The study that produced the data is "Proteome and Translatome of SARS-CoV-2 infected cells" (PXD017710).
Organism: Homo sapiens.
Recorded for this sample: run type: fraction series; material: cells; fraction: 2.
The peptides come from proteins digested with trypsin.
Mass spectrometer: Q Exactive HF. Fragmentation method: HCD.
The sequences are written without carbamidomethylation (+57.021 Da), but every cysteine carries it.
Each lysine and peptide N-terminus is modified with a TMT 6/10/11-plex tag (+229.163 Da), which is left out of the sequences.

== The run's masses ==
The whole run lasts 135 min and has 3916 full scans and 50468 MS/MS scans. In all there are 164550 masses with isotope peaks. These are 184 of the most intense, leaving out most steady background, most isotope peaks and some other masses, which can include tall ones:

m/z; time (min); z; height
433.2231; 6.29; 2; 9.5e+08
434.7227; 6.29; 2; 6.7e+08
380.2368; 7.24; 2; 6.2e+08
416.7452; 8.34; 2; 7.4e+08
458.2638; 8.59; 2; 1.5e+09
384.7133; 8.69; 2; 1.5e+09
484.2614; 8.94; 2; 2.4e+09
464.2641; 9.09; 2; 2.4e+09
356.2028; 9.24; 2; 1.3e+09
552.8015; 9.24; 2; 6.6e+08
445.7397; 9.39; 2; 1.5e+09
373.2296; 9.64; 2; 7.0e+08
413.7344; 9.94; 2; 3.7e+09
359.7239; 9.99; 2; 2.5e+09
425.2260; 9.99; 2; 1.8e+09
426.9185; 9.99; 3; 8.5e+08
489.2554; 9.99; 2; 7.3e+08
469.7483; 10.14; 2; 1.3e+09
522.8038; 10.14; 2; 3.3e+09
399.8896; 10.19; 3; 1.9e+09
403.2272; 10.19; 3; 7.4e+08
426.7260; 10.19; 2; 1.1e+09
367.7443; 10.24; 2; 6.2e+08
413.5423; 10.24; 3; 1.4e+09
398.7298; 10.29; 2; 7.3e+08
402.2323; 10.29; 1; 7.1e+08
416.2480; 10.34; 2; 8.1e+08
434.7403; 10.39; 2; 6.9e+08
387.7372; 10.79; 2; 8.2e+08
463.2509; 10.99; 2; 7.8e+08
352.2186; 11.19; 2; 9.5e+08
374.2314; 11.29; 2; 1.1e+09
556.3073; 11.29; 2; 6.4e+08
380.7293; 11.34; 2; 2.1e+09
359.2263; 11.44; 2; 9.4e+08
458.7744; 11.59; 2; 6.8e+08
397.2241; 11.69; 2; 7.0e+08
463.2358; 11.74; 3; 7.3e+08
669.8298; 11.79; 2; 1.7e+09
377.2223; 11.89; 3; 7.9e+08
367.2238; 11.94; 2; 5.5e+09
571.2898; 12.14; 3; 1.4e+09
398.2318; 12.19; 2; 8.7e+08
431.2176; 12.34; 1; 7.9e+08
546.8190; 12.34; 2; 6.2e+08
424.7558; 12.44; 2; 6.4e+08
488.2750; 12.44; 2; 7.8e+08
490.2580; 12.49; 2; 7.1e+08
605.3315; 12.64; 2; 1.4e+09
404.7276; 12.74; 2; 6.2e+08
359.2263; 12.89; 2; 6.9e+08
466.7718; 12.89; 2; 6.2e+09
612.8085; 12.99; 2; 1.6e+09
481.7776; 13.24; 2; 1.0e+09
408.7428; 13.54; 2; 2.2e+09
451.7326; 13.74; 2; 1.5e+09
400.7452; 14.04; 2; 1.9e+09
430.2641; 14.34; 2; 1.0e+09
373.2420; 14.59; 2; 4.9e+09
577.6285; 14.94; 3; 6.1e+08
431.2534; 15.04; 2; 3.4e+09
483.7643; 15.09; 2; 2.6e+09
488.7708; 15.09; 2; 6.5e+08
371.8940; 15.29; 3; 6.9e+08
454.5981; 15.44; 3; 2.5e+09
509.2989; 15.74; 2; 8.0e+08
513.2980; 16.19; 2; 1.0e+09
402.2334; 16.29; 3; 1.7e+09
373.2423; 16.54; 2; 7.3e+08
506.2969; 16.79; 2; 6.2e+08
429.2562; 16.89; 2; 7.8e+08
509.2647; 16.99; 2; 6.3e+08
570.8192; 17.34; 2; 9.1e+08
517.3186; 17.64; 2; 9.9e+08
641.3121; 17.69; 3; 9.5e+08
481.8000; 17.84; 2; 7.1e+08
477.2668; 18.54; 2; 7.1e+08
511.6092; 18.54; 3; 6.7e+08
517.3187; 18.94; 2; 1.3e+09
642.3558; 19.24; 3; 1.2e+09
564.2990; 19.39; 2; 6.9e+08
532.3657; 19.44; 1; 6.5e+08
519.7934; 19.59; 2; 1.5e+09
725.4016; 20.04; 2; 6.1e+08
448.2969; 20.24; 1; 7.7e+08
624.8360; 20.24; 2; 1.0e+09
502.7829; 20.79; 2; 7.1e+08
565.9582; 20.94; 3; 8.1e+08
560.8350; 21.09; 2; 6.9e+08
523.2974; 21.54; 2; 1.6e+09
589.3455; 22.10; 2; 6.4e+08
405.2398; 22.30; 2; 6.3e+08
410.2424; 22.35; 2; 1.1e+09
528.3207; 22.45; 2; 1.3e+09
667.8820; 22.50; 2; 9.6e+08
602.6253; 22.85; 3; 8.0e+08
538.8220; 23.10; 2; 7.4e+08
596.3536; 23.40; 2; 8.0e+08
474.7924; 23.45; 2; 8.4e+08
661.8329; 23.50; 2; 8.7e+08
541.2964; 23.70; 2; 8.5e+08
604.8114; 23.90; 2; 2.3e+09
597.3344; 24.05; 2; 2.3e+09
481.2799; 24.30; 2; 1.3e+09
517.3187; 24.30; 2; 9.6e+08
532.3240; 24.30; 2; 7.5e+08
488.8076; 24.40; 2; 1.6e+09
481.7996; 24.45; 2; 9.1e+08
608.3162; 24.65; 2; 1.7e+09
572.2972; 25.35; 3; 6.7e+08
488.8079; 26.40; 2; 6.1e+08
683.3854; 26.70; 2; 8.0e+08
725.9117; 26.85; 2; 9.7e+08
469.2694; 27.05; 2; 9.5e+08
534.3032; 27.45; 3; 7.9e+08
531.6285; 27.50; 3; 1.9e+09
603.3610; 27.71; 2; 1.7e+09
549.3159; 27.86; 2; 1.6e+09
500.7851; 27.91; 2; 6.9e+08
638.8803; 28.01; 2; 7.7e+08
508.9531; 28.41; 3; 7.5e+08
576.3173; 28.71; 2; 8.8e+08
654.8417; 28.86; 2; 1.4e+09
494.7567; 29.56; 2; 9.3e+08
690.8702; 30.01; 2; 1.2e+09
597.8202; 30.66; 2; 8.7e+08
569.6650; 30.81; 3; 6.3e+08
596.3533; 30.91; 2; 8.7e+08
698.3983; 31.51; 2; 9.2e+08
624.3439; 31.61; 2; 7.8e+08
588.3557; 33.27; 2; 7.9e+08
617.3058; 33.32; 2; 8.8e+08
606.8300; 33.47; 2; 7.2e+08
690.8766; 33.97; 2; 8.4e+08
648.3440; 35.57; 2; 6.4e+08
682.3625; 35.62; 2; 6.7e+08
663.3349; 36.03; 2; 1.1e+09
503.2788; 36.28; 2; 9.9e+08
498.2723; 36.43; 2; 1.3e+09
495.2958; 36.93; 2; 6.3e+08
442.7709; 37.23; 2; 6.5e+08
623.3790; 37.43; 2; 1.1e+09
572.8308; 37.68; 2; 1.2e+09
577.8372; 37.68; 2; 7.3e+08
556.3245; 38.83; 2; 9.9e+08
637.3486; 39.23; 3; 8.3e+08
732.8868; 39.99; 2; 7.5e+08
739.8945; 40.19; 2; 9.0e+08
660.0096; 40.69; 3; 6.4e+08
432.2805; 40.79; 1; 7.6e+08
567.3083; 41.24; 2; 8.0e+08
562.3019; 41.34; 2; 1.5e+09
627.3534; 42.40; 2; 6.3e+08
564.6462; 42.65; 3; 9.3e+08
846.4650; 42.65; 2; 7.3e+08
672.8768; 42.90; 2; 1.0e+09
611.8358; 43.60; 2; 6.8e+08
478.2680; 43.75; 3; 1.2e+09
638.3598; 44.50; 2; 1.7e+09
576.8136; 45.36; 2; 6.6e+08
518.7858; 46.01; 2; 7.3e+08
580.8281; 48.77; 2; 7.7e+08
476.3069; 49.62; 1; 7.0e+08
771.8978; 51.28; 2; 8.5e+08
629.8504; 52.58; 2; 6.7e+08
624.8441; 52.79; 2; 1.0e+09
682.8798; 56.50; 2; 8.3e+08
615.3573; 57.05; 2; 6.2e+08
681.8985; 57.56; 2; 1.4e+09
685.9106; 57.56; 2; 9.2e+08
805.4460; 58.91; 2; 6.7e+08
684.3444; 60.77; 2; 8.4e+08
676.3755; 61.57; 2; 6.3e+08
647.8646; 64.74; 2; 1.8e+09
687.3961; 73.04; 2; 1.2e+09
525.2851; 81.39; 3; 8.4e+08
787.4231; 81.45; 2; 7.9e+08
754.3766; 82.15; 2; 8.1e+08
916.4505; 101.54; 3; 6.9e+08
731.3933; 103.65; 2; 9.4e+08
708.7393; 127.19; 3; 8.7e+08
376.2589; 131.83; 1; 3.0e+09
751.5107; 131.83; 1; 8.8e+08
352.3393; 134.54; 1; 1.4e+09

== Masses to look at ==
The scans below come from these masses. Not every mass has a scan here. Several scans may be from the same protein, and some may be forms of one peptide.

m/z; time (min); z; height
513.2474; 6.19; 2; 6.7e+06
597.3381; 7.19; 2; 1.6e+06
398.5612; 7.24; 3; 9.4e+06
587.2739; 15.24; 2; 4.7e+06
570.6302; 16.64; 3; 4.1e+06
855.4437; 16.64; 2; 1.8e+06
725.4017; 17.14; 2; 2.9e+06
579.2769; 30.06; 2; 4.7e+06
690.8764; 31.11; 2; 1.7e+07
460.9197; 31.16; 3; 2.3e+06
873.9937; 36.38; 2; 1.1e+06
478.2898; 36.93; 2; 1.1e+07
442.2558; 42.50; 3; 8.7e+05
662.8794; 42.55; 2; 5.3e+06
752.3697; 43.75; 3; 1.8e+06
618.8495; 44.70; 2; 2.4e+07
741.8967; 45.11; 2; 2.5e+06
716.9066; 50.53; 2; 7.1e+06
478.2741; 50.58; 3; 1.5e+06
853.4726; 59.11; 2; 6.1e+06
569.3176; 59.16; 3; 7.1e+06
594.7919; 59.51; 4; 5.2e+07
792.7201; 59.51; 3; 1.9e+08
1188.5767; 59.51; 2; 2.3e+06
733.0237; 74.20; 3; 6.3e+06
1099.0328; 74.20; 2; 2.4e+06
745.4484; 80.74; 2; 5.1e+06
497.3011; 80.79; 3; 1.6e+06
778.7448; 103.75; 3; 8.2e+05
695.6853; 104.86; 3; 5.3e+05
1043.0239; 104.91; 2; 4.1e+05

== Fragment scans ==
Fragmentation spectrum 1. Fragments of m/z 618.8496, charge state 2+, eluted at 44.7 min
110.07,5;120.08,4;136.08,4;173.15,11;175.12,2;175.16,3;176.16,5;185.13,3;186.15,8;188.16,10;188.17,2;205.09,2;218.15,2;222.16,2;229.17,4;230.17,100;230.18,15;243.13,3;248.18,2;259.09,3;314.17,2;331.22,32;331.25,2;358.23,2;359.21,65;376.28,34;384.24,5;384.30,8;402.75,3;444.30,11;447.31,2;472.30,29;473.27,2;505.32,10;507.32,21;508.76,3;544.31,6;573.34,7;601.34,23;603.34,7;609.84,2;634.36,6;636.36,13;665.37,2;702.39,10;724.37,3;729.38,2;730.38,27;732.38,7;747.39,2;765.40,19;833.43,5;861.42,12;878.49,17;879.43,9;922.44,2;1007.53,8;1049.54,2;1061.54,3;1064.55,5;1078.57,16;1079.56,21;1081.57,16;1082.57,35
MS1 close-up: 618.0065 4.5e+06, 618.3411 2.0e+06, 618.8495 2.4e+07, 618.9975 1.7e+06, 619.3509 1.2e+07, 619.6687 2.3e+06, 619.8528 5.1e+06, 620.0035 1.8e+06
Candidate: EIESFARR
Posterior probability: 35%
Close rivals: -
Protein: Glutathione peroxidase 7 (GPX7, Q96SL4), if the peptide is right
Annotated peaks: 230.17 [cleaved tag], 359.21 [b1], 331.22 [y2], 472.30 [b2], 601.34 [b3], 765.40 [y6], 878.49 [y7], 636.36 [y5], 444.30 [a2], 573.34 [a3], 384.24 [y3-H2O], 120.08 [Imm-F], 609.84 [precursor-H2O^2], 175.12 [y1], 747.39 [y6-H2O]

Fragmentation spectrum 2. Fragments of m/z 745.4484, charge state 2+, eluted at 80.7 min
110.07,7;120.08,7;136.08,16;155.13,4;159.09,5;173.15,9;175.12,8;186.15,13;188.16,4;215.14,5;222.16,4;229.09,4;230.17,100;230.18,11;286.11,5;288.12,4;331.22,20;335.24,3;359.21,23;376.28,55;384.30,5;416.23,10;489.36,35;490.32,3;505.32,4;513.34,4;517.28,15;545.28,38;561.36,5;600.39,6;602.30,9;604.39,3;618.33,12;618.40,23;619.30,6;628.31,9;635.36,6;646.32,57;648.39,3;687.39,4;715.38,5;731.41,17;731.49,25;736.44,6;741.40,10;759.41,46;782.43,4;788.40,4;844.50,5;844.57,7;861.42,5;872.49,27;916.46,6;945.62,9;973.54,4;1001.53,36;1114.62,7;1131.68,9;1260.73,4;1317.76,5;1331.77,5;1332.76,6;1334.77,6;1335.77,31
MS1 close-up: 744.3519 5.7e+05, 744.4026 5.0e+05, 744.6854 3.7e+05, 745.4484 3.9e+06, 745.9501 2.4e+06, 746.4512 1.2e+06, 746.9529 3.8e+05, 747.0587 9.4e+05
Candidate: EGETIIELK
Posterior probability: 99%
Close rivals: -
Protein: Leukocyte surface antigen CD47 (CD47, Q08722)
Annotated peaks: 230.17 [cleaved tag], 646.32 [b4], 376.28 [y1], 759.41 [b5], 545.28 [b3], 1001.53 [b7], 489.36 [y2], 872.49 [b6], 731.49 [y4], 618.40 [y3], 359.21 [b1], 331.22 [a1], 731.41 [a5], 517.28 [a3], 618.33 [a4], 416.23 [b2], 741.40 [b5-H2O], 945.62 [y6], 1131.68 [y8], 628.31 [b4-H2O], 1114.62 [b8], 844.57 [y5], 600.39 [y3-H2O], 736.44 [precursor-H2O^2], 844.50 [a6], 215.14 [int(TI)], 973.54 [a7], 288.12 [int(GET)]

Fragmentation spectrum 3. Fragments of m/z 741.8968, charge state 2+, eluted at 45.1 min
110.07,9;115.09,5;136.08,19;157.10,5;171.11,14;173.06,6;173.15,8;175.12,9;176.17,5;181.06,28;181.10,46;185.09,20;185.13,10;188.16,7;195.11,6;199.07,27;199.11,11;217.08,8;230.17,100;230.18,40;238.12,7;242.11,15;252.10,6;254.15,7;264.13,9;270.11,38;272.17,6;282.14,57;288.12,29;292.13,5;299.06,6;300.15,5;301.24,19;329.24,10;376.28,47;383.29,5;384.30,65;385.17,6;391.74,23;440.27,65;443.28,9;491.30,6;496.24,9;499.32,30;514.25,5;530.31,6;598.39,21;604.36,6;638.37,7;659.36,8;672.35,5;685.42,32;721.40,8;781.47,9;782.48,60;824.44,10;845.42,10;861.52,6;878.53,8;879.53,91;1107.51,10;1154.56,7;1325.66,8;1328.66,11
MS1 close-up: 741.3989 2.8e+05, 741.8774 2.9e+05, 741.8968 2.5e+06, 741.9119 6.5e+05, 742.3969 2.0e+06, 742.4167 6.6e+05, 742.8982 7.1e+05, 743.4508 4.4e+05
Candidate: VNSEGEFDK
Posterior probability: 90%
Close rivals: -
Protein: Ubiquitin carboxyl-terminal hydrolase 33 (USP33, Q8TEY7)
Annotated peaks: 230.17 [cleaved tag], 376.28 [y1], 301.24 [a1], 1107.51 [b8], 329.24 [b1], 845.42 [b6], 824.44 [y5], 443.28 [b2], 659.36 [b4], 638.37 [y3], 1154.56 [y8], 530.31 [b3], 491.30 [y2]

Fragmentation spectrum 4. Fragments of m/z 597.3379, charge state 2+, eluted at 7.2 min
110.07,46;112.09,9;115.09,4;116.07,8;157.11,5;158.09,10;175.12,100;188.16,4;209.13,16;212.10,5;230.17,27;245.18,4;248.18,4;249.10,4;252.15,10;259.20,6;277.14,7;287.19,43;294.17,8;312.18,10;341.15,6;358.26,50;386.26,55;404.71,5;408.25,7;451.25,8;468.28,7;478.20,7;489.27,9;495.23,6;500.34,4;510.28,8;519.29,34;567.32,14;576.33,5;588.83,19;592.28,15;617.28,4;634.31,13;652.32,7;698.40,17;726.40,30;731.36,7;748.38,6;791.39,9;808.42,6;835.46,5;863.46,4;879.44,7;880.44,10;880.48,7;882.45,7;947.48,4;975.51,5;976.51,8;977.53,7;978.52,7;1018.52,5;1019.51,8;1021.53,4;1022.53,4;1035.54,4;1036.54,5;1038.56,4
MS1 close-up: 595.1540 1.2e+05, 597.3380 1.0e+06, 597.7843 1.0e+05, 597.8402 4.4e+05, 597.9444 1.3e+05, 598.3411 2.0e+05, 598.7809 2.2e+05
Candidate: GVPNEHRR
Posterior probability: 90%
Close rivals: -
Protein: Specifically androgen-regulated gene protein (SARG, Q9BW04)
Annotated peaks: 175.12 [y1], 386.26 [b2], 358.26 [a2], 110.07 [Imm-H], 287.19 [b1], 726.40 [b5], 230.17 [cleaved tag], 588.83 [precursor-NH3^2], 698.40 [a5], 634.31 [int(PNEHR)], 158.09 [y1-NH3], 791.39 [y6-NH3], 112.09 [Imm-R-NH3], 451.25 [y3-NH3], 510.28 [b7^2], 294.17 [int(HR)], 478.20 [int(PNEH)], 468.28 [y3], 808.42 [y6], 341.15 [int(PNE)], 259.20 [a1], 835.46 [a6], 212.10 [int(PN)], 157.11 [y1-H2O], 404.71 [y6^2], 863.46 [b6]

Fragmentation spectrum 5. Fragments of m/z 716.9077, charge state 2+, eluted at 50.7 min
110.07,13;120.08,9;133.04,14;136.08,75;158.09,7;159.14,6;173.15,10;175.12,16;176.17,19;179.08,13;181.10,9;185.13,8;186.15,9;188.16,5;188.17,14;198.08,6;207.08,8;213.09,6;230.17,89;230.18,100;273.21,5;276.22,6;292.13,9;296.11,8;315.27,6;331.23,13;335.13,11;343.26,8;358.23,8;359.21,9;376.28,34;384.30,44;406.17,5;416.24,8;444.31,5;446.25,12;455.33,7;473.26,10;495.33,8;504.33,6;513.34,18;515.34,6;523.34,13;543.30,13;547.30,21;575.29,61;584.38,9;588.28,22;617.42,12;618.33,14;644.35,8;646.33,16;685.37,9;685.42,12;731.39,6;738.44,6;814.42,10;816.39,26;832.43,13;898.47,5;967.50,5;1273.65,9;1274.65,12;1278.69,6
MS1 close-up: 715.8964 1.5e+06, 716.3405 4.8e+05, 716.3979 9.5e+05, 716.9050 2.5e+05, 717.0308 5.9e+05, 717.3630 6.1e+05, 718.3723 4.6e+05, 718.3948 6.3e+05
Candidate: QDDIDLQK
Posterior probability: 90%
Close rivals: -
Protein: Telomeric repeat-binding factor 2-interacting protein 1 (TERF2IP, Q9NYB0)
Annotated peaks: 230.17 [cleaved tag], 376.28 [y1], 816.39 [b5], 588.28 [b3], 617.42 [y3], 473.26 [b2], 358.23 [b1], 504.33 [y2]

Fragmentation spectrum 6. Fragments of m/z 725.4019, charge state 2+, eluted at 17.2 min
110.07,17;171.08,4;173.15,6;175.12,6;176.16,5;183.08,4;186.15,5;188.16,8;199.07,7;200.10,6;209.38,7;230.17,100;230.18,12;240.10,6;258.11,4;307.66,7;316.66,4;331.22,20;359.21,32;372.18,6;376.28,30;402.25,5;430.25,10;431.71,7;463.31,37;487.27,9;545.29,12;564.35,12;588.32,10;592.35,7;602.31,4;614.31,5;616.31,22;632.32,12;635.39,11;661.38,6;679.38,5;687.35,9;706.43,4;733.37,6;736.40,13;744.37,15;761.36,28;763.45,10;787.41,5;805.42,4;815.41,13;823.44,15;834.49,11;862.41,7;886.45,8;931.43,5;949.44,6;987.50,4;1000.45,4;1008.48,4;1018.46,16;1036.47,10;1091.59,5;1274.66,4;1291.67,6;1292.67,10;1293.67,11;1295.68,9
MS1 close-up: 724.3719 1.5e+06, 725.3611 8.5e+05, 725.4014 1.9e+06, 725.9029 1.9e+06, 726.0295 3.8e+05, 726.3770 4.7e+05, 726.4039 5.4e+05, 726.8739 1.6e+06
Candidate: EAGEAGAATSK
Posterior probability: 99%
Close rivals: -
Protein: Splicing factor ESS-2 homolog (ESS2, Q96DF8)
Annotated peaks: 230.17 [cleaved tag], 463.31 [y2], 359.21 [b1], 376.28 [y1], 616.31 [b4], 331.22 [a1], 744.37 [b6], 815.41 [b7], 564.35 [y3], 635.39 [y4], 834.49 [y7], 588.32 [a4], 430.25 [b2], 763.45 [y6], 487.27 [b3], 687.35 [b5], 886.45 [b8], 200.10 [int(AGA)], 240.10 [int(AGE-H2O)], 787.41 [a7], 1091.59 [y10], 402.25 [a2], 987.50 [b9], 706.43 [y5], 258.11 [int(AGE)]

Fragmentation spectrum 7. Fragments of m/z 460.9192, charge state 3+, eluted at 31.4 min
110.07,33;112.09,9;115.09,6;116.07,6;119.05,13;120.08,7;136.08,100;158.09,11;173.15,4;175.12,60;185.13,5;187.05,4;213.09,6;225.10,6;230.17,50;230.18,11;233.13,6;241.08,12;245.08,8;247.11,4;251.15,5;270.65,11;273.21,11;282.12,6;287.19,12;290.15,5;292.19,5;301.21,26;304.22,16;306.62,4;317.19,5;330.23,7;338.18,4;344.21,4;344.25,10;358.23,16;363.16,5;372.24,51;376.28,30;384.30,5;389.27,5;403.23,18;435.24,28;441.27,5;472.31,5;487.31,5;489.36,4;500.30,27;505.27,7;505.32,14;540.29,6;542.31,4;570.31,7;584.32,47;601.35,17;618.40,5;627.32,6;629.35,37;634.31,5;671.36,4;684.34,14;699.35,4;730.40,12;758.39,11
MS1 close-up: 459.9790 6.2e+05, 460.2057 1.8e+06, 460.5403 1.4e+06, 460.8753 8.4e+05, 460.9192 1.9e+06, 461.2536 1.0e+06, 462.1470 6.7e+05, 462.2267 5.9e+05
Candidate: AAPDLGSHLDR
Posterior probability: 99%
Close rivals: -
Protein: Protein Shroom3 (SHROOM3, Q8TF72)
Annotated peaks: 175.12 [y1], 372.24 [b2], 230.17 [cleaved tag], 584.32 [b4], 110.07 [Imm-H], 301.21 [b1], 403.23 [y3], 684.34 [y6], 158.09 [y1-NH3], 270.65 [y4^2], 273.21 [a1], 344.25 [a2], 112.09 [Imm-R-NH3], 540.29 [y4], 627.32 [y5], 282.12 [int(GSH)], 290.15 [y2], 338.18 [int(SHL)]

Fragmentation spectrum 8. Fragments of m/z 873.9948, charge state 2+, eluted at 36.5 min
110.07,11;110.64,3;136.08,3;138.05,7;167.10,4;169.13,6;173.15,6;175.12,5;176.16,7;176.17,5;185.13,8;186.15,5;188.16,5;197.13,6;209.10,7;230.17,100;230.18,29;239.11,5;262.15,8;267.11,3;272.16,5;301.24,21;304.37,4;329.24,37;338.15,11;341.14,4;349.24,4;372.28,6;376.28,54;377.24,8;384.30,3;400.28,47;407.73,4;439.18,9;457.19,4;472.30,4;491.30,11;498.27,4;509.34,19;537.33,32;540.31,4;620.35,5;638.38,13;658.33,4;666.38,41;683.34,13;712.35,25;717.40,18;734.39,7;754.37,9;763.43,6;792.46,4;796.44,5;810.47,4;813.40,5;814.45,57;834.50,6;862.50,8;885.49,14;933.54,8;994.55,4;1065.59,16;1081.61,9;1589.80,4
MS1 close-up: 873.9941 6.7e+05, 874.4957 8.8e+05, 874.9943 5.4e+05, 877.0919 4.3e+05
Candidate: VAHEPVAPPEDK
Posterior probability: 99%
Close rivals: -
Protein: Phosphatidate cytidylyltransferase 2 (CDS2, O95674)
Annotated peaks: 230.17 [cleaved tag], 814.45 [y5], 376.28 [y1], 400.28 [b2], 666.38 [b4], 329.24 [b1], 537.33 [b3], 301.24 [a1], 509.34 [a3], 717.40 [y4], 885.49 [y6], 638.38 [a4], 338.15 [int(AHE)], 110.07 [Imm-H], 491.30 [y2], 439.18 [int(PPED)], 1081.61 [y8], 862.50 [b6], 933.54 [b7], 209.10 [int(AH)], 763.43 [b5], 169.13 [int(PV-CO)], 834.50 [a6], 197.13 [int(PV)], 372.28 [a2], 620.35 [y3], 239.11 [int(HE-CO)], 796.44 [y5-H2O], 267.11 [int(HE)]

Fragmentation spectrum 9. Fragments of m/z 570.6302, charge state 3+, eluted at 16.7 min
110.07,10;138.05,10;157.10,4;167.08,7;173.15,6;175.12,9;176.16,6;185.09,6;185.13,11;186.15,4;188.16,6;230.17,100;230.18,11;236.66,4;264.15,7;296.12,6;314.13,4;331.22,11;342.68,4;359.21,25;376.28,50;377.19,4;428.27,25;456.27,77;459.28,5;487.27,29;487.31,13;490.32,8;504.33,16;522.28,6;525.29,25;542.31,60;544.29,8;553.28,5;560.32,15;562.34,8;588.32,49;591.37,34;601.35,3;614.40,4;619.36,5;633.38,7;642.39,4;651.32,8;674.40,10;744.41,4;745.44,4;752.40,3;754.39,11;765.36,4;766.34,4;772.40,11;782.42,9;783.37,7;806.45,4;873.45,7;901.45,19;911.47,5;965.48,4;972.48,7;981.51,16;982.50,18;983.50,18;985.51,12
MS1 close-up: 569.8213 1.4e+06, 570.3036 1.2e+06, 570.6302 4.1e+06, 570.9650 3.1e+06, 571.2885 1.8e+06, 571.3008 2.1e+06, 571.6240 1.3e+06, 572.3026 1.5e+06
Candidate: EQTPSEAM(+15.99)SQK
Posterior probability: 99%
Close rivals: -
Protein: Specifically androgen-regulated gene protein (SARG, Q9BW04)
Annotated peaks: 230.17 [cleaved tag], 376.28 [y1], 588.32 [b3], 591.37 [y3], 487.27 [b2], 359.21 [b1], 901.45 [b6], 504.33 [y2], 560.32 [a3], 487.31 [y2-NH3], 772.40 [b5], 754.39 [b5-H2O], 331.22 [a1], 674.40 [y4-CH4SO], 873.45 [a6], 972.48 [b7], 296.12 [int(PSE-H2O)], 459.28 [a2], 744.41 [a5], 745.44 [y5-CH4SO], 314.13 [int(PSE)]

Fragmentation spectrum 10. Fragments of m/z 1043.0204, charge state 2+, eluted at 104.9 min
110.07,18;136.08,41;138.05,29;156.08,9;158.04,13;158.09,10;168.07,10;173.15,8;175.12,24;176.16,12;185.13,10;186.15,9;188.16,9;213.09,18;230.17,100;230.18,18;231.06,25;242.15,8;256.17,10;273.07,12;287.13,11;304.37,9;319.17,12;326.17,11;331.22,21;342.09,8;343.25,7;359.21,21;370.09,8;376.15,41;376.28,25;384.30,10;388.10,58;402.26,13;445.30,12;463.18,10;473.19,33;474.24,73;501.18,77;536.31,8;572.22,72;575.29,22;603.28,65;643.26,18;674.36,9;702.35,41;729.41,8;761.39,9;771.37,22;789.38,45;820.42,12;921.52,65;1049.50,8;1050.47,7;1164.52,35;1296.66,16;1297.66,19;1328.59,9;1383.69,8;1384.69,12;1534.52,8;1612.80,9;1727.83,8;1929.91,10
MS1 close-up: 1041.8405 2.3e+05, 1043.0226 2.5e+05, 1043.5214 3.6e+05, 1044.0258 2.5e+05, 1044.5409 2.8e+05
Candidate: EDEVSPYDYVLQVSGR
Posterior probability: 99%
Close rivals: -
Protein: Phosphatidylinositol 4,5-bisphosphate 3-kinase catalytic subunit beta isoform (PIK3CB, P42338)
Annotated peaks: 230.17 [cleaved tag], 474.24 [b2], 921.52 [y8], 603.28 [b3], 789.38 [b5], 376.15 [int(PYD)], 136.08 [Imm-Y], 702.35 [b4], 1164.52 [b8], 175.12 [y1], 575.29 [a3], 771.37 [b5-H2O], 331.22 [a1], 359.21 [b1], 1297.66 [y11 13C], 1296.66 [y11], 1384.69 [y12 13C], 319.17 [y3], 158.09 [y1-NH3], 463.18 [int(SPYD)], 674.36 [a4], 761.39 [a5], 1049.50 [b7], 1383.69 [y12]

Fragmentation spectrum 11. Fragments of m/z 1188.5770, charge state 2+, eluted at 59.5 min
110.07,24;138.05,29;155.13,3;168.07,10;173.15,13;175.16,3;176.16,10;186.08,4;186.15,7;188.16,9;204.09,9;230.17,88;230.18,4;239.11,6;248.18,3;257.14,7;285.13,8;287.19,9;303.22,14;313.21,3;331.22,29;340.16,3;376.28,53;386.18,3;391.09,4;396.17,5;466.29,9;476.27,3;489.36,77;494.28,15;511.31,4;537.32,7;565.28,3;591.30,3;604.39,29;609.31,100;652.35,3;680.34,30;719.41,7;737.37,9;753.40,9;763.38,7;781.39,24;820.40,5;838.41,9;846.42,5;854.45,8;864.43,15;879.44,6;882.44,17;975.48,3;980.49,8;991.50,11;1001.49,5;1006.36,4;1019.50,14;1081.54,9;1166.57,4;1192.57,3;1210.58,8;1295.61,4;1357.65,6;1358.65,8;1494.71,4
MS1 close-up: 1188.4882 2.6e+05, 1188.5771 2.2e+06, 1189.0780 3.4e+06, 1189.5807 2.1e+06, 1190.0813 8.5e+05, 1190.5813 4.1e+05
Candidate: TYDATTHFETTCDDIK
Posterior probability: 99%
Close rivals: -
Protein: Rab GDP dissociation inhibitor beta (GDI2, P50395)
Annotated peaks: 609.31 [b3], 230.17 [cleaved tag], 489.36 [y2], 376.28 [y1], 680.34 [b4], 604.39 [y3], 331.22 [b1], 781.39 [b5], 110.07 [Imm-H], 882.44 [b6], 494.28 [b2], 864.43 [b6-H2O], 1019.50 [b7], 303.22 [a1], 991.50 [a7], 466.29 [a2], 1081.54 [y7], 753.40 [a5], 980.49 [y6], 1210.58 [y8], 1358.65 [y9 13C], 285.13 [int(HF)], 854.45 [a6], 763.38 [b5-H2O], 257.14 [int(HF-CO)], 719.41 [y4], 879.44 [y5], 1357.65 [y9], 239.11 [int(TH)], 1001.49 [b7-H2O], 391.09 [int(CDD)], 1166.57 [b8], 1295.61 [b9], 1494.71 [y10], 386.18 [int(THF)], 652.35 [a4], 1192.57 [y8-H2O], 591.30 [b3-H2O], 340.16 [int(TTH)], 476.27 [b2-H2O]

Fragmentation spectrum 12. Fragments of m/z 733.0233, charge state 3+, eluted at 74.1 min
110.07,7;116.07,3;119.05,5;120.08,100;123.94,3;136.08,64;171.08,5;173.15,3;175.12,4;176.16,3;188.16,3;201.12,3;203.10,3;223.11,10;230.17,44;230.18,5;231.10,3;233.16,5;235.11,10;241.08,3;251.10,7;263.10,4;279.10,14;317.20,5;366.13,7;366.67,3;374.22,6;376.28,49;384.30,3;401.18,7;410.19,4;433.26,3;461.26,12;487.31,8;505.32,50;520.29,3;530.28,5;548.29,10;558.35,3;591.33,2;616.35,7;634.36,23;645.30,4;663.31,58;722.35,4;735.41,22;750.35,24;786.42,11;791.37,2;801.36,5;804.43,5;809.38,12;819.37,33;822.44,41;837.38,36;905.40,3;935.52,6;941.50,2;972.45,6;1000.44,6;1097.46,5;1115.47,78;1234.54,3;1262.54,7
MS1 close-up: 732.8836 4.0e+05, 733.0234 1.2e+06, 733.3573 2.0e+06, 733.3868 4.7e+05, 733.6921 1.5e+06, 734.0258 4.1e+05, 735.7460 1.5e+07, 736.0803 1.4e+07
Candidate: SGSSDSSYDFLSTEEK
Posterior probability: 99%
Close rivals: -
Protein: Specifically androgen-regulated gene protein (SARG, Q9BW04)
Annotated peaks: 120.08 [Imm-F], 1115.47 [b9], 136.08 [Imm-Y], 663.31 [b5], 505.32 [y2], 376.28 [y1], 230.17 [cleaved tag], 822.44 [y5], 837.38 [b7], 819.37 [b7-H2O], 750.35 [b6], 634.36 [y3], 735.41 [y4], 279.10 [int(YD)], 809.38 [a7], 461.26 [b3], 548.29 [b4], 223.11 [int(SY-CO)], 235.11 [int(DF-CO)], 487.31 [y2-H2O], 616.35 [y3-H2O], 1262.54 [b10], 251.10 [int(SY)], 366.13 [int(SYD)], 1000.44 [b8], 935.52 [y6], 972.45 [a8], 374.22 [b2], 317.20 [b1], 530.28 [b4-H2O], 804.43 [y5-H2O], 1097.46 [b9-H2O], 722.35 [a6], 263.10 [int(DF)], 645.30 [b5-H2O], 433.26 [a3], 1234.54 [a10], 203.10 [int(TE-CO)], 231.10 [int(TE)], 520.29 [a4], 201.12 [int(LS)]

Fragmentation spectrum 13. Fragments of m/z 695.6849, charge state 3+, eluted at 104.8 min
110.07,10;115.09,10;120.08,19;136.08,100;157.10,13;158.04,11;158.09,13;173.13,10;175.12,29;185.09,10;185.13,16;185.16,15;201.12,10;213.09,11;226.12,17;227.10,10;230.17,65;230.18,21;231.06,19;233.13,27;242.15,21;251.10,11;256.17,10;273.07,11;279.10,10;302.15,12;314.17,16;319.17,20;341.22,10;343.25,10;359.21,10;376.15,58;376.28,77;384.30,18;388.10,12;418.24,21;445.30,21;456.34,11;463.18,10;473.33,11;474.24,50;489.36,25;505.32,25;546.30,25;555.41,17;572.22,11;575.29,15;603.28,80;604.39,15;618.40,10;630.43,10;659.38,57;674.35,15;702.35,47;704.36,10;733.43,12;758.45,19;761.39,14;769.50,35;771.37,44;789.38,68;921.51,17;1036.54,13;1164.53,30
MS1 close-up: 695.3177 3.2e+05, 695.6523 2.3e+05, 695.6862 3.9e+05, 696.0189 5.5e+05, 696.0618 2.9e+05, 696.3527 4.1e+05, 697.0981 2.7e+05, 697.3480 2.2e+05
The same neutral mass as scan 10, in a different charge state and at about the same time. Shared peaks include that scan's b2, b3, b4, b5, b8, y1, y3 and y8.
Candidate: EDEVSPYDYVLQVSGR
Posterior probability: 99%
Close rivals: -
Protein: Phosphatidylinositol 4,5-bisphosphate 3-kinase catalytic subunit beta isoform (PIK3CB, P42338)
Annotated peaks: 136.08 [Imm-Y], 603.28 [b3], 789.38 [b5], 230.17 [cleaved tag], 376.15 [int(PYD)], 659.38 [y6], 474.24 [b2], 702.35 [b4], 771.37 [b5-H2O], 1164.53 [b8], 175.12 [y1], 546.30 [y5], 418.24 [y4], 242.15 [int(LQ)], 319.17 [y3], 758.45 [y7], 921.51 [y8], 674.35 [a4], 575.29 [a3], 761.39 [a5], 157.10 [int(SP-CO)], 1036.54 [y9], 158.09 [y1-NH3], 302.15 [y3-NH3], 251.10 [int(YD-CO)], 279.10 [int(YD)], 341.22 [int(VLQ)], 185.09 [int(SP)], 359.21 [b1], 463.18 [int(SPYD)]

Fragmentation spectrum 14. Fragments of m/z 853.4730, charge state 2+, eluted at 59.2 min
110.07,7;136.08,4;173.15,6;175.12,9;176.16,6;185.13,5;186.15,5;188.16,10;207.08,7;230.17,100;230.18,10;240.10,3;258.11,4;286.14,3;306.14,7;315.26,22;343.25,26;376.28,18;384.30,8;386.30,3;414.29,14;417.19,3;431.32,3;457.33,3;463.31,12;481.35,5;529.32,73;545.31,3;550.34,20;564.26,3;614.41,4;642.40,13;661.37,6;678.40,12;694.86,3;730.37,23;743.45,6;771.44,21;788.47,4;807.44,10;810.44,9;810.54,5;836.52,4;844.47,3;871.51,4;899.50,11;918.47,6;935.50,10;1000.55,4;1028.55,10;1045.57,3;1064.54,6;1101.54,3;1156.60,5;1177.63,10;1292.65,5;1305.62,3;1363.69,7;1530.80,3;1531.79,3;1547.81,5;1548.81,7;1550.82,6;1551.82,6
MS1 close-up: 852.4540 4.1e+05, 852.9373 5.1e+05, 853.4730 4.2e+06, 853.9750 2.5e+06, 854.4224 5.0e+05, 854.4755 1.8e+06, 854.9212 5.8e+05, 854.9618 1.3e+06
Candidate: LADLEQEQSSK
Posterior probability: 99%
Close rivals: -
Protein: Specifically androgen-regulated gene protein (SARG, Q9BW04)
Annotated peaks: 230.17 [cleaved tag], 529.32 [b3], 343.25 [b1], 315.26 [a1], 771.44 [b5], 550.34 [y3], 376.28 [y1], 414.29 [b2], 642.40 [b4], 463.31 [y2], 678.40 [y4], 899.50 [b6], 935.50 [y6], 1177.63 [y8], 1028.55 [b7], 807.44 [y5], 1363.69 [y10], 743.45 [a5], 918.47 [y6-NH3], 661.37 [y4-NH3], 1064.54 [y7], 1292.65 [y9], 1156.60 [b8], 871.51 [a6], 258.11 [int(EQ)], 1000.55 [a7], 614.41 [a4], 386.30 [a2], 240.10 [int(EQ-H2O)], 844.47 [precursor-H2O^2]

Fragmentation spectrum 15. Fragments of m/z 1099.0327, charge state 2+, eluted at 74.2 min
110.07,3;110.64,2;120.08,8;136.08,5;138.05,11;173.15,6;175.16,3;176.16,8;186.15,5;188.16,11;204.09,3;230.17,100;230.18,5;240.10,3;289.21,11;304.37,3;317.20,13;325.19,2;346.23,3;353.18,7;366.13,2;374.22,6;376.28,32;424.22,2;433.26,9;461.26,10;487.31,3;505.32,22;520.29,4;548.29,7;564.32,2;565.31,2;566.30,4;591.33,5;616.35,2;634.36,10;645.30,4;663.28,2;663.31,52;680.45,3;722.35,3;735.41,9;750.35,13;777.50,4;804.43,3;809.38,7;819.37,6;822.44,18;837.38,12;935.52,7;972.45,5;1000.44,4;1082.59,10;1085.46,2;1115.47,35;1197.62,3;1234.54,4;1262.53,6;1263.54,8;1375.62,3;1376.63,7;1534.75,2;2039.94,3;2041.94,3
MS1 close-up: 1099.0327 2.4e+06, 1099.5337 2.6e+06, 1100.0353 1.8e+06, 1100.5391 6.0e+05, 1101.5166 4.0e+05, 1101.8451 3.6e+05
The same neutral mass as scan 12, at another charge and at about the same time. Shared peaks include that scan's b9, b10, y1, y2, y3, y4, y5 and y6.
Candidate: SGSSDSSYDFLSTEEK
Posterior probability: 99%
Close rivals: -
Protein: Specifically androgen-regulated gene protein (SARG, Q9BW04)
Annotated peaks: 230.17 [cleaved tag], 663.31 [b5], 1115.47 [b9], 376.28 [y1], 505.32 [y2], 822.44 [y5], 750.35 [b6], 317.20 [b1], 837.38 [b7], 289.21 [a1], 1082.59 [y7], 634.36 [y3], 461.26 [b3], 433.26 [a3], 735.41 [y4], 1263.54 [b10 13C], 120.08 [Imm-F], 548.29 [b4], 935.52 [y6], 809.38 [a7], 374.22 [b2], 1262.53 [b10], 819.37 [b7-H2O], 136.08 [Imm-Y], 972.45 [a8], 520.29 [a4], 1000.44 [b8], 1234.54 [a10], 645.30 [b5-H2O], 804.43 [y5-H2O], 1375.62 [b11], 346.23 [a2], 1197.62 [y8], 722.35 [a6], 487.31 [y2-H2O], 1534.75 [y11], 366.13 [int(SYD)], 616.35 [y3-H2O]

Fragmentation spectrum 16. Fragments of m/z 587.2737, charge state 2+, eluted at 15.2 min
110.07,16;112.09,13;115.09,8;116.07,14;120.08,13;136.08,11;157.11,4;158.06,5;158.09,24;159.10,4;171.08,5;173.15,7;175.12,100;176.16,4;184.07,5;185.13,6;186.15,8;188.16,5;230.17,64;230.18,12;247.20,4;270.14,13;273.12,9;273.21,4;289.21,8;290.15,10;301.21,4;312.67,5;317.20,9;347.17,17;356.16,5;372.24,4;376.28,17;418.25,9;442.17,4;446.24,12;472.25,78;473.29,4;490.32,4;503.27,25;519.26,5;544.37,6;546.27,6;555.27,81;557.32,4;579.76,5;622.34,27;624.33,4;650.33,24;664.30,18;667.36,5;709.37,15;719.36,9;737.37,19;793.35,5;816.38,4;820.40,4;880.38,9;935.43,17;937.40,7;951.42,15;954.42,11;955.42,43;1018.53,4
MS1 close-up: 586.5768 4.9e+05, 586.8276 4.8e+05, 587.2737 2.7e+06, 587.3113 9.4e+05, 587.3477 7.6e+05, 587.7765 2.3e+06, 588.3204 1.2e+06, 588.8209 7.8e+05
Candidate: SEGFSM(+15.99)DR
Posterior probability: 99%
Close rivals: -
Protein: Hepatoma-derived growth factor-related protein 2 (HDGFL2, Q7Z4V5)
Annotated peaks: 175.12 [y1], 555.27 [precursor-CH4SO^2], 230.17 [cleaved tag], 622.34 [a4], 503.27 [b3], 158.09 [y1-NH3], 650.33 [b4], 737.37 [b5], 664.30 [y6-CH4SO], 935.43 [b7-CH4SO], 709.37 [a5], 120.08 [Imm-F], 112.09 [Imm-R-NH3], 446.24 [b2], 290.15 [y2], 719.36 [b5-H2O], 273.12 [y2-NH3], 317.20 [b1], 418.25 [a2], 289.21 [a1], 793.35 [y7-CH4SO], 157.11 [y1-H2O], 820.40 [b6-CH4SO]

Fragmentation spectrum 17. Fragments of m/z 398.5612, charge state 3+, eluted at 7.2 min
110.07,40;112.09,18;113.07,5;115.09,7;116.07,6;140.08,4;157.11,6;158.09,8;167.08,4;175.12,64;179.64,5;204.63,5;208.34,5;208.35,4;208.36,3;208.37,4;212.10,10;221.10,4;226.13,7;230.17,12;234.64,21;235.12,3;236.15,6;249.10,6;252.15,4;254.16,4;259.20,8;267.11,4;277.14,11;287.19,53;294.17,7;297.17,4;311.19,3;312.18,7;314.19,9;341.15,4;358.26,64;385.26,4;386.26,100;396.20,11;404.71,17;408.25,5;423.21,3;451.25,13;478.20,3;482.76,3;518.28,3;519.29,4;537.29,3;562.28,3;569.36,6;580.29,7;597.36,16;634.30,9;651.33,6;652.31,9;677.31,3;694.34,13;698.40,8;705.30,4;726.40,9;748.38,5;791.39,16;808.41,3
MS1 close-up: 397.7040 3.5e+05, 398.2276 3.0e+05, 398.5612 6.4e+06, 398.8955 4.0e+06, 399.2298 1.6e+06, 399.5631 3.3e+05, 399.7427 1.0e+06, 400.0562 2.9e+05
Same neutral mass as scan 4, at another charge and at about the same time. Recurring here: scan 4's b1, b2, b5, y1, y6 and y6^2.
Candidate: GVPNEHRR
Posterior probability: 98%
Close rivals: -
Protein: Specifically androgen-regulated gene protein (SARG, Q9BW04)
Annotated peaks: 386.26 [b2], 358.26 [a2], 175.12 [y1], 287.19 [b1], 110.07 [Imm-H], 234.64 [y3^2], 112.09 [Imm-R-NH3], 404.71 [y6^2], 791.39 [y6-NH3], 597.36 [b4], 451.25 [y3-NH3], 694.34 [y5-NH3], 230.17 [cleaved tag], 396.20 [y6-NH3^2], 212.10 [int(PN)], 314.19 [y2-NH3], 634.30 [int(PNEHR)], 726.40 [b5], 259.20 [a1], 158.09 [y1-NH3], 698.40 [a5], 294.17 [int(HR)], 580.29 [y4-NH3], 226.13 [y3-NH3^2], 569.36 [a4], 157.11 [y1-H2O], 249.10 [int(EH-H2O)], 341.15 [int(PNE)], 267.11 [int(EH)], 478.20 [int(PNEH)], 808.41 [y6], 423.21 [int(EHR)]

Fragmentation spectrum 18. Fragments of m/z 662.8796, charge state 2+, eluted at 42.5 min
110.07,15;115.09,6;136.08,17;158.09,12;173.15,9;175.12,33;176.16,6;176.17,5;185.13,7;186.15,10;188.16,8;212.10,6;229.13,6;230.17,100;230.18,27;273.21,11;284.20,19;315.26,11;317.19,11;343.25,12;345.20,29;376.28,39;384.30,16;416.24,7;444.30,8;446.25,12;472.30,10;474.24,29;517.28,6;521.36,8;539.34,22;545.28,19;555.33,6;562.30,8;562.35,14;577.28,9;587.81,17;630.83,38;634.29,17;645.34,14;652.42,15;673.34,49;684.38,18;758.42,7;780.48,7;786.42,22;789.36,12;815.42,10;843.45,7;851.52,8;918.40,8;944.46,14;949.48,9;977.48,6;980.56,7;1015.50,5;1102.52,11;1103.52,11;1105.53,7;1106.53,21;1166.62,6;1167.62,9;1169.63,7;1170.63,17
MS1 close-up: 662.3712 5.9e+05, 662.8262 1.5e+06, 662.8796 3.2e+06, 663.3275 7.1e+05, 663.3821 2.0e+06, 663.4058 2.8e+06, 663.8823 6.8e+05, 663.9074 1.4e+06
Candidate: DEAQLYK
Posterior probability: 99%
Close rivals: -
Protein: Exocyst complex component 3 (EXOC3, O60645)
Annotated peaks: 230.17 [cleaved tag], 673.34 [b4], 376.28 [y1], 474.24 [b2], 345.20 [b1], 539.34 [y2], 786.42 [b5], 545.28 [b3], 136.08 [Imm-Y], 652.42 [y3], 645.34 [a4], 446.25 [a2], 949.48 [b6], 851.52 [y5], 758.42 [a5], 780.48 [y4], 980.56 [y6], 517.28 [a3]

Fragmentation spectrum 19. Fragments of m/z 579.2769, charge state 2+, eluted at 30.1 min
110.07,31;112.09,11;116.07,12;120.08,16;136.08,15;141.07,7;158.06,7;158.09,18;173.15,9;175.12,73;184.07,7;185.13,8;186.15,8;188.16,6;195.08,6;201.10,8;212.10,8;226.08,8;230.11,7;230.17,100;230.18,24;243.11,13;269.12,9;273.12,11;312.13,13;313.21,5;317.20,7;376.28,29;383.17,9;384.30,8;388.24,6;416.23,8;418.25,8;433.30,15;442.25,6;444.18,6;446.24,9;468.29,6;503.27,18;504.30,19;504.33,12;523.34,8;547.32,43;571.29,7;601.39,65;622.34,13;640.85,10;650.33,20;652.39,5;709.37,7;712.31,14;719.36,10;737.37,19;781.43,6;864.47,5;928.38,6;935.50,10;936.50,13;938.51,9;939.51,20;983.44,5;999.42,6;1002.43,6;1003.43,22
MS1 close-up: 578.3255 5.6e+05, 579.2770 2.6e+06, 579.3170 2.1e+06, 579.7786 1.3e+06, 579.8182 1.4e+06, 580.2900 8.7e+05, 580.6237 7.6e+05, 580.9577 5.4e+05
Against scan 16, the neutral mass is about 15.99 Da lighter. Shared peaks include scan 16's b1, b2, b3, b4, b5 and y1.
Candidate: SEGFSMDR
Posterior probability: 99%
Close rivals: -
Protein: Hepatoma-derived growth factor-related protein 2 (HDGFL2, Q7Z4V5)
Annotated peaks: 230.17 [cleaved tag], 175.12 [y1], 650.33 [b4], 737.37 [b5], 158.09 [y1-NH3], 503.27 [b3], 120.08 [Imm-F], 712.31 [y6], 622.34 [a4], 112.09 [Imm-R-NH3], 273.12 [y2-NH3], 719.36 [b5-H2O], 446.24 [b2], 418.25 [a2], 709.37 [a5], 317.20 [b1], 983.44 [b7]

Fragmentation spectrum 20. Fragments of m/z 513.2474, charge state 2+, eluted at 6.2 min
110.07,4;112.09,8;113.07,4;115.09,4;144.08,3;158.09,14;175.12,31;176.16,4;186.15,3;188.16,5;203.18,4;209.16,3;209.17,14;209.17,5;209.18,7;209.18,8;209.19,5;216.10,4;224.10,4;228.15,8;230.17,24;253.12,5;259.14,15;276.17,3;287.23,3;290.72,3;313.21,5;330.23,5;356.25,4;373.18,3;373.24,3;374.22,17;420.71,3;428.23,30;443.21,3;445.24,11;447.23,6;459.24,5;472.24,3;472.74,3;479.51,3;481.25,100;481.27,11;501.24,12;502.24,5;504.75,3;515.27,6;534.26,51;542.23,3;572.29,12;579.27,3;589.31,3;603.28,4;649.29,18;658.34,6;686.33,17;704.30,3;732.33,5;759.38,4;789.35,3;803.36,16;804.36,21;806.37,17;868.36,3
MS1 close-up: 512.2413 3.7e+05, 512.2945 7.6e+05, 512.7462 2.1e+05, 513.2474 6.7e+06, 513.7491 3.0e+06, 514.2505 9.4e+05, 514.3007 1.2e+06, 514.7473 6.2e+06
Candidate: M(+15.99)DSGNTR
Posterior probability: 98%
Close rivals: -
Protein: Exocyst complex component 3 (EXOC3, O60645)
Annotated peaks: 481.25 [precursor-CH4SO^2], 534.26 [y5], 175.12 [y1], 428.23 [b2-CH4SO], 230.17 [cleaved tag], 649.29 [y6], 686.33 [b5-CH4SO], 259.14 [y2-NH3], 158.09 [y1-NH3], 572.29 [b4-CH4SO], 112.09 [Imm-R-NH3], 515.27 [b3-CH4SO], 447.23 [y4], 373.18 [y3-NH3], 579.27 [b3], 276.17 [y2]

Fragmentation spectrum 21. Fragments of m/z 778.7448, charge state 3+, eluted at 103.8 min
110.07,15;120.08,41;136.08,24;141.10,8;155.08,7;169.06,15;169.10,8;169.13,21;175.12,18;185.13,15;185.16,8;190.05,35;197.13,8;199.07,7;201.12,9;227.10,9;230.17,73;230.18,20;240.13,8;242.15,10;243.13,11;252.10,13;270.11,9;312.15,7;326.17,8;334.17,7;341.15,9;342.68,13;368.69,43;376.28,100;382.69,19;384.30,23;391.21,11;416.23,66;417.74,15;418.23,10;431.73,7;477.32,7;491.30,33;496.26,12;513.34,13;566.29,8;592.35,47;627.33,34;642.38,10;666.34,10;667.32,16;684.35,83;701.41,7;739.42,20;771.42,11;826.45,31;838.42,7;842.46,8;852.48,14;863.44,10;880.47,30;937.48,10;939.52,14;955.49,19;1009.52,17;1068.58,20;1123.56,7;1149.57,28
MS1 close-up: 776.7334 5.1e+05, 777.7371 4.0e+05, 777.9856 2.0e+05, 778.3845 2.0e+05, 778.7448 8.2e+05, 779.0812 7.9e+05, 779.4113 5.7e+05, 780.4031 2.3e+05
Candidate: ADPNGPVEGTVIESFTDK
Posterior probability: 99%
Close rivals: -
Protein: Translation initiation factor IF-2, mitochondrial (MTIF2, P46199)
Annotated peaks: 376.28 [y1], 684.35 [b5], 230.17 [cleaved tag], 416.23 [b2], 592.35 [y3], 120.08 [Imm-F], 627.33 [b4], 491.30 [y2], 826.45 [y5], 880.47 [b7], 1149.57 [b10-H2O], 169.13 [int(PV-CO)], 739.42 [y4], 1068.58 [y7], 955.49 [y6], 1009.52 [b8], 667.32 [b5-NH3], 852.48 [a7], 243.13 [int(IE)], 937.48 [y6-H2O], 666.34 [b5-H2O], 863.44 [b7-NH3], 201.12 [int(TV)], 326.17 [int(PVE)], 197.13 [int(PV)], 155.08 [int(GP)]

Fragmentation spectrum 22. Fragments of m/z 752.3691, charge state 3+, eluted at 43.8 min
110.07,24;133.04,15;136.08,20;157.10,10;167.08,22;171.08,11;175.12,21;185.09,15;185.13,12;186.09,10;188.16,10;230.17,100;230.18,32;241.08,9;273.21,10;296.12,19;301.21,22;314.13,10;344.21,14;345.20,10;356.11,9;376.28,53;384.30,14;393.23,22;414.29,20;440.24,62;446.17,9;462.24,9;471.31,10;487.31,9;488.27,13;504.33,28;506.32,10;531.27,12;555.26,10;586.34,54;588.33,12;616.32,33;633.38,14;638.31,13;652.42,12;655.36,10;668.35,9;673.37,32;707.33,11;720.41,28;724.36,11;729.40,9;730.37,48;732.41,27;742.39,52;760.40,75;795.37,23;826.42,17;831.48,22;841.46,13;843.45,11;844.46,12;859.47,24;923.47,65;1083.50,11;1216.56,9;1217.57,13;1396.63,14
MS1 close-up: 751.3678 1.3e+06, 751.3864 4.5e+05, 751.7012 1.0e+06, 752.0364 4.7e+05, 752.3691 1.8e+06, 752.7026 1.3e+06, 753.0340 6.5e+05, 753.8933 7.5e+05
Candidate: AIGDSSVPSECPGTLDHQR
Posterior probability: 99%
Close rivals: -
Protein: Protein Shroom3 (SHROOM3, Q8TF72)
Annotated peaks: 230.17 [cleaved tag], 760.40 [b6], 923.47 [y8], 440.24 [y3], 586.34 [b4], 742.39 [b6-H2O], 673.37 [b5], 732.41 [a6], 859.47 [b7], 110.07 [Imm-H], 301.21 [b1], 831.48 [a7], 167.08 [int(PS-H2O)], 175.12 [y1], 414.29 [b2], 296.12 [int(PSE-H2O)], 826.42 [y7], 133.04 [Imm-C(cam)], 185.09 [int(PS)], 1396.63 [y12], 841.46 [b7-H2O], 1083.50 [y9], 273.21 [a1], 157.10 [int(PS-CO)], 555.26 [y4], 655.36 [b5-H2O], 471.31 [b3], 314.13 [int(PSE)], 462.24 [y8^2], 668.35 [y5]

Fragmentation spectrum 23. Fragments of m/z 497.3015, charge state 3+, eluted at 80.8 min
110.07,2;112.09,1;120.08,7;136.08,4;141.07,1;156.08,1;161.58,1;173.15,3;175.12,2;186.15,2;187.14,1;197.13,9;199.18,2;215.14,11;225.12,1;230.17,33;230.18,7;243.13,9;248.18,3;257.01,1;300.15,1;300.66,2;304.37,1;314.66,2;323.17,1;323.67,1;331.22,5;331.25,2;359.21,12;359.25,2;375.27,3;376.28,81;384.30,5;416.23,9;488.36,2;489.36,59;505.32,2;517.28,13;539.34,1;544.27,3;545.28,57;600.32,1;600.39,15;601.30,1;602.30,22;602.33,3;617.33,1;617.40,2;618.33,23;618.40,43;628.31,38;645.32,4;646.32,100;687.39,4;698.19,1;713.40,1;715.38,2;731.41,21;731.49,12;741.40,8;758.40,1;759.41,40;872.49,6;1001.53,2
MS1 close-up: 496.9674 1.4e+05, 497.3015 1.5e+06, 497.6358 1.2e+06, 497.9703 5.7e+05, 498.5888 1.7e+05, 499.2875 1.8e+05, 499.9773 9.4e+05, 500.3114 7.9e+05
The same neutral mass as scan 2, in a different charge state and at about the same time. Shared peaks include that scan's b4, b5, b6, b7, y1, y2, y3 and y4.
Candidate: EGETIIELK
Posterior probability: 99%
Close rivals: -
Protein: Leukocyte surface antigen CD47 (CD47, Q08722)
Annotated peaks: 646.32 [b4], 376.28 [y1], 489.36 [y2], 545.28 [b3], 618.40 [y3], 759.41 [b5], 628.31 [b4-H2O], 230.17 [cleaved tag], 618.33 [a4], 731.41 [a5], 600.39 [y3-H2O], 517.28 [a3], 731.49 [y4], 359.21 [b1], 215.14 [int(TI)], 197.13 [int(TI-H2O)], 416.23 [b2], 243.13 [int(IE)], 741.40 [b5-H2O], 872.49 [b6], 331.22 [a1], 1001.53 [b7], 359.25 [y1-NH3], 187.14 [int(TI-CO)], 225.12 [int(IE-H2O)]

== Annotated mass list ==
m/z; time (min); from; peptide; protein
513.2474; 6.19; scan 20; M(+15.99)DSGNTR; EXOC3
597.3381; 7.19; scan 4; GVPNEHRR; SARG
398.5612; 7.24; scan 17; GVPNEHRR; SARG
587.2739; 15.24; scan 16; SEGFSM(+15.99)DR; HDGFL2
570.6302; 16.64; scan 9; EQTPSEAM(+15.99)SQK; SARG
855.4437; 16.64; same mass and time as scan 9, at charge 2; EQTPSEAM(+15.99)SQK; SARG
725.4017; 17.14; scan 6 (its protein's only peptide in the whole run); EAGEAGAATSK; ESS2 (rests on one peptide)
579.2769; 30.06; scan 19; SEGFSMDR; HDGFL2
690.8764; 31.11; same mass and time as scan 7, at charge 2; AAPDLGSHLDR; SHROOM3
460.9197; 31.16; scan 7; AAPDLGSHLDR; SHROOM3
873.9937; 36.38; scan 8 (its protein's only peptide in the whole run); VAHEPVAPPEDK; CDS2 (rests on one peptide)
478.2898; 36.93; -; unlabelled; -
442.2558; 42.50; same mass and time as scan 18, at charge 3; DEAQLYK; EXOC3
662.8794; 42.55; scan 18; DEAQLYK; EXOC3
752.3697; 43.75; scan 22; AIGDSSVPSECPGTLDHQR; SHROOM3
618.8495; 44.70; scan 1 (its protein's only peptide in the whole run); EIESFARR (only a guess); GPX7, if the peptide is right (rests on one peptide)
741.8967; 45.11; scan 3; VNSEGEFDK; USP33
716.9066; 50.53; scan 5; QDDIDLQK; TERF2IP
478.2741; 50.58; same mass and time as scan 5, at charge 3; QDDIDLQK; TERF2IP
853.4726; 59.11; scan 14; LADLEQEQSSK; SARG
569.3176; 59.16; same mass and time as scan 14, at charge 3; LADLEQEQSSK; SARG
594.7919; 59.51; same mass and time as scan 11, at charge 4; TYDATTHFETTCDDIK; GDI2
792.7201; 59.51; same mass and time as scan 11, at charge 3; TYDATTHFETTCDDIK; GDI2
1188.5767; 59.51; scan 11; TYDATTHFETTCDDIK; GDI2
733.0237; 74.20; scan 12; SGSSDSSYDFLSTEEK; SARG
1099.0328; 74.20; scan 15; SGSSDSSYDFLSTEEK; SARG
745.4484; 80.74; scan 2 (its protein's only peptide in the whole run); EGETIIELK; CD47 (rests on one peptide)
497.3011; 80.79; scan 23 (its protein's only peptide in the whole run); EGETIIELK; CD47 (rests on one peptide)
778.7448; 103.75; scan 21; ADPNGPVEGTVIESFTDK; MTIF2
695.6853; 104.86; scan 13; EDEVSPYDYVLQVSGR; PIK3CB
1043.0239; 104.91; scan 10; EDEVSPYDYVLQVSGR; PIK3CB

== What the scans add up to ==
- Scans 4, 9, 12, 14, 15 and 17: 4 peptides of Specifically androgen-regulated gene protein (SARG, Q9BW04). These scans cover residues 33-48, 240-250, 547-557 and 583-590 of its 601 residues.
- Scans 7 and 22: 2 peptides of Protein Shroom3 (SHROOM3, Q8TF72). These scans cover residues 708-718 and 1306-1324 of its 1996 residues.
- Scans 18 and 20: 2 peptides of Exocyst complex component 3 (EXOC3, O60645). These scans cover residues 162-168 and 467-473 of its 745 residues.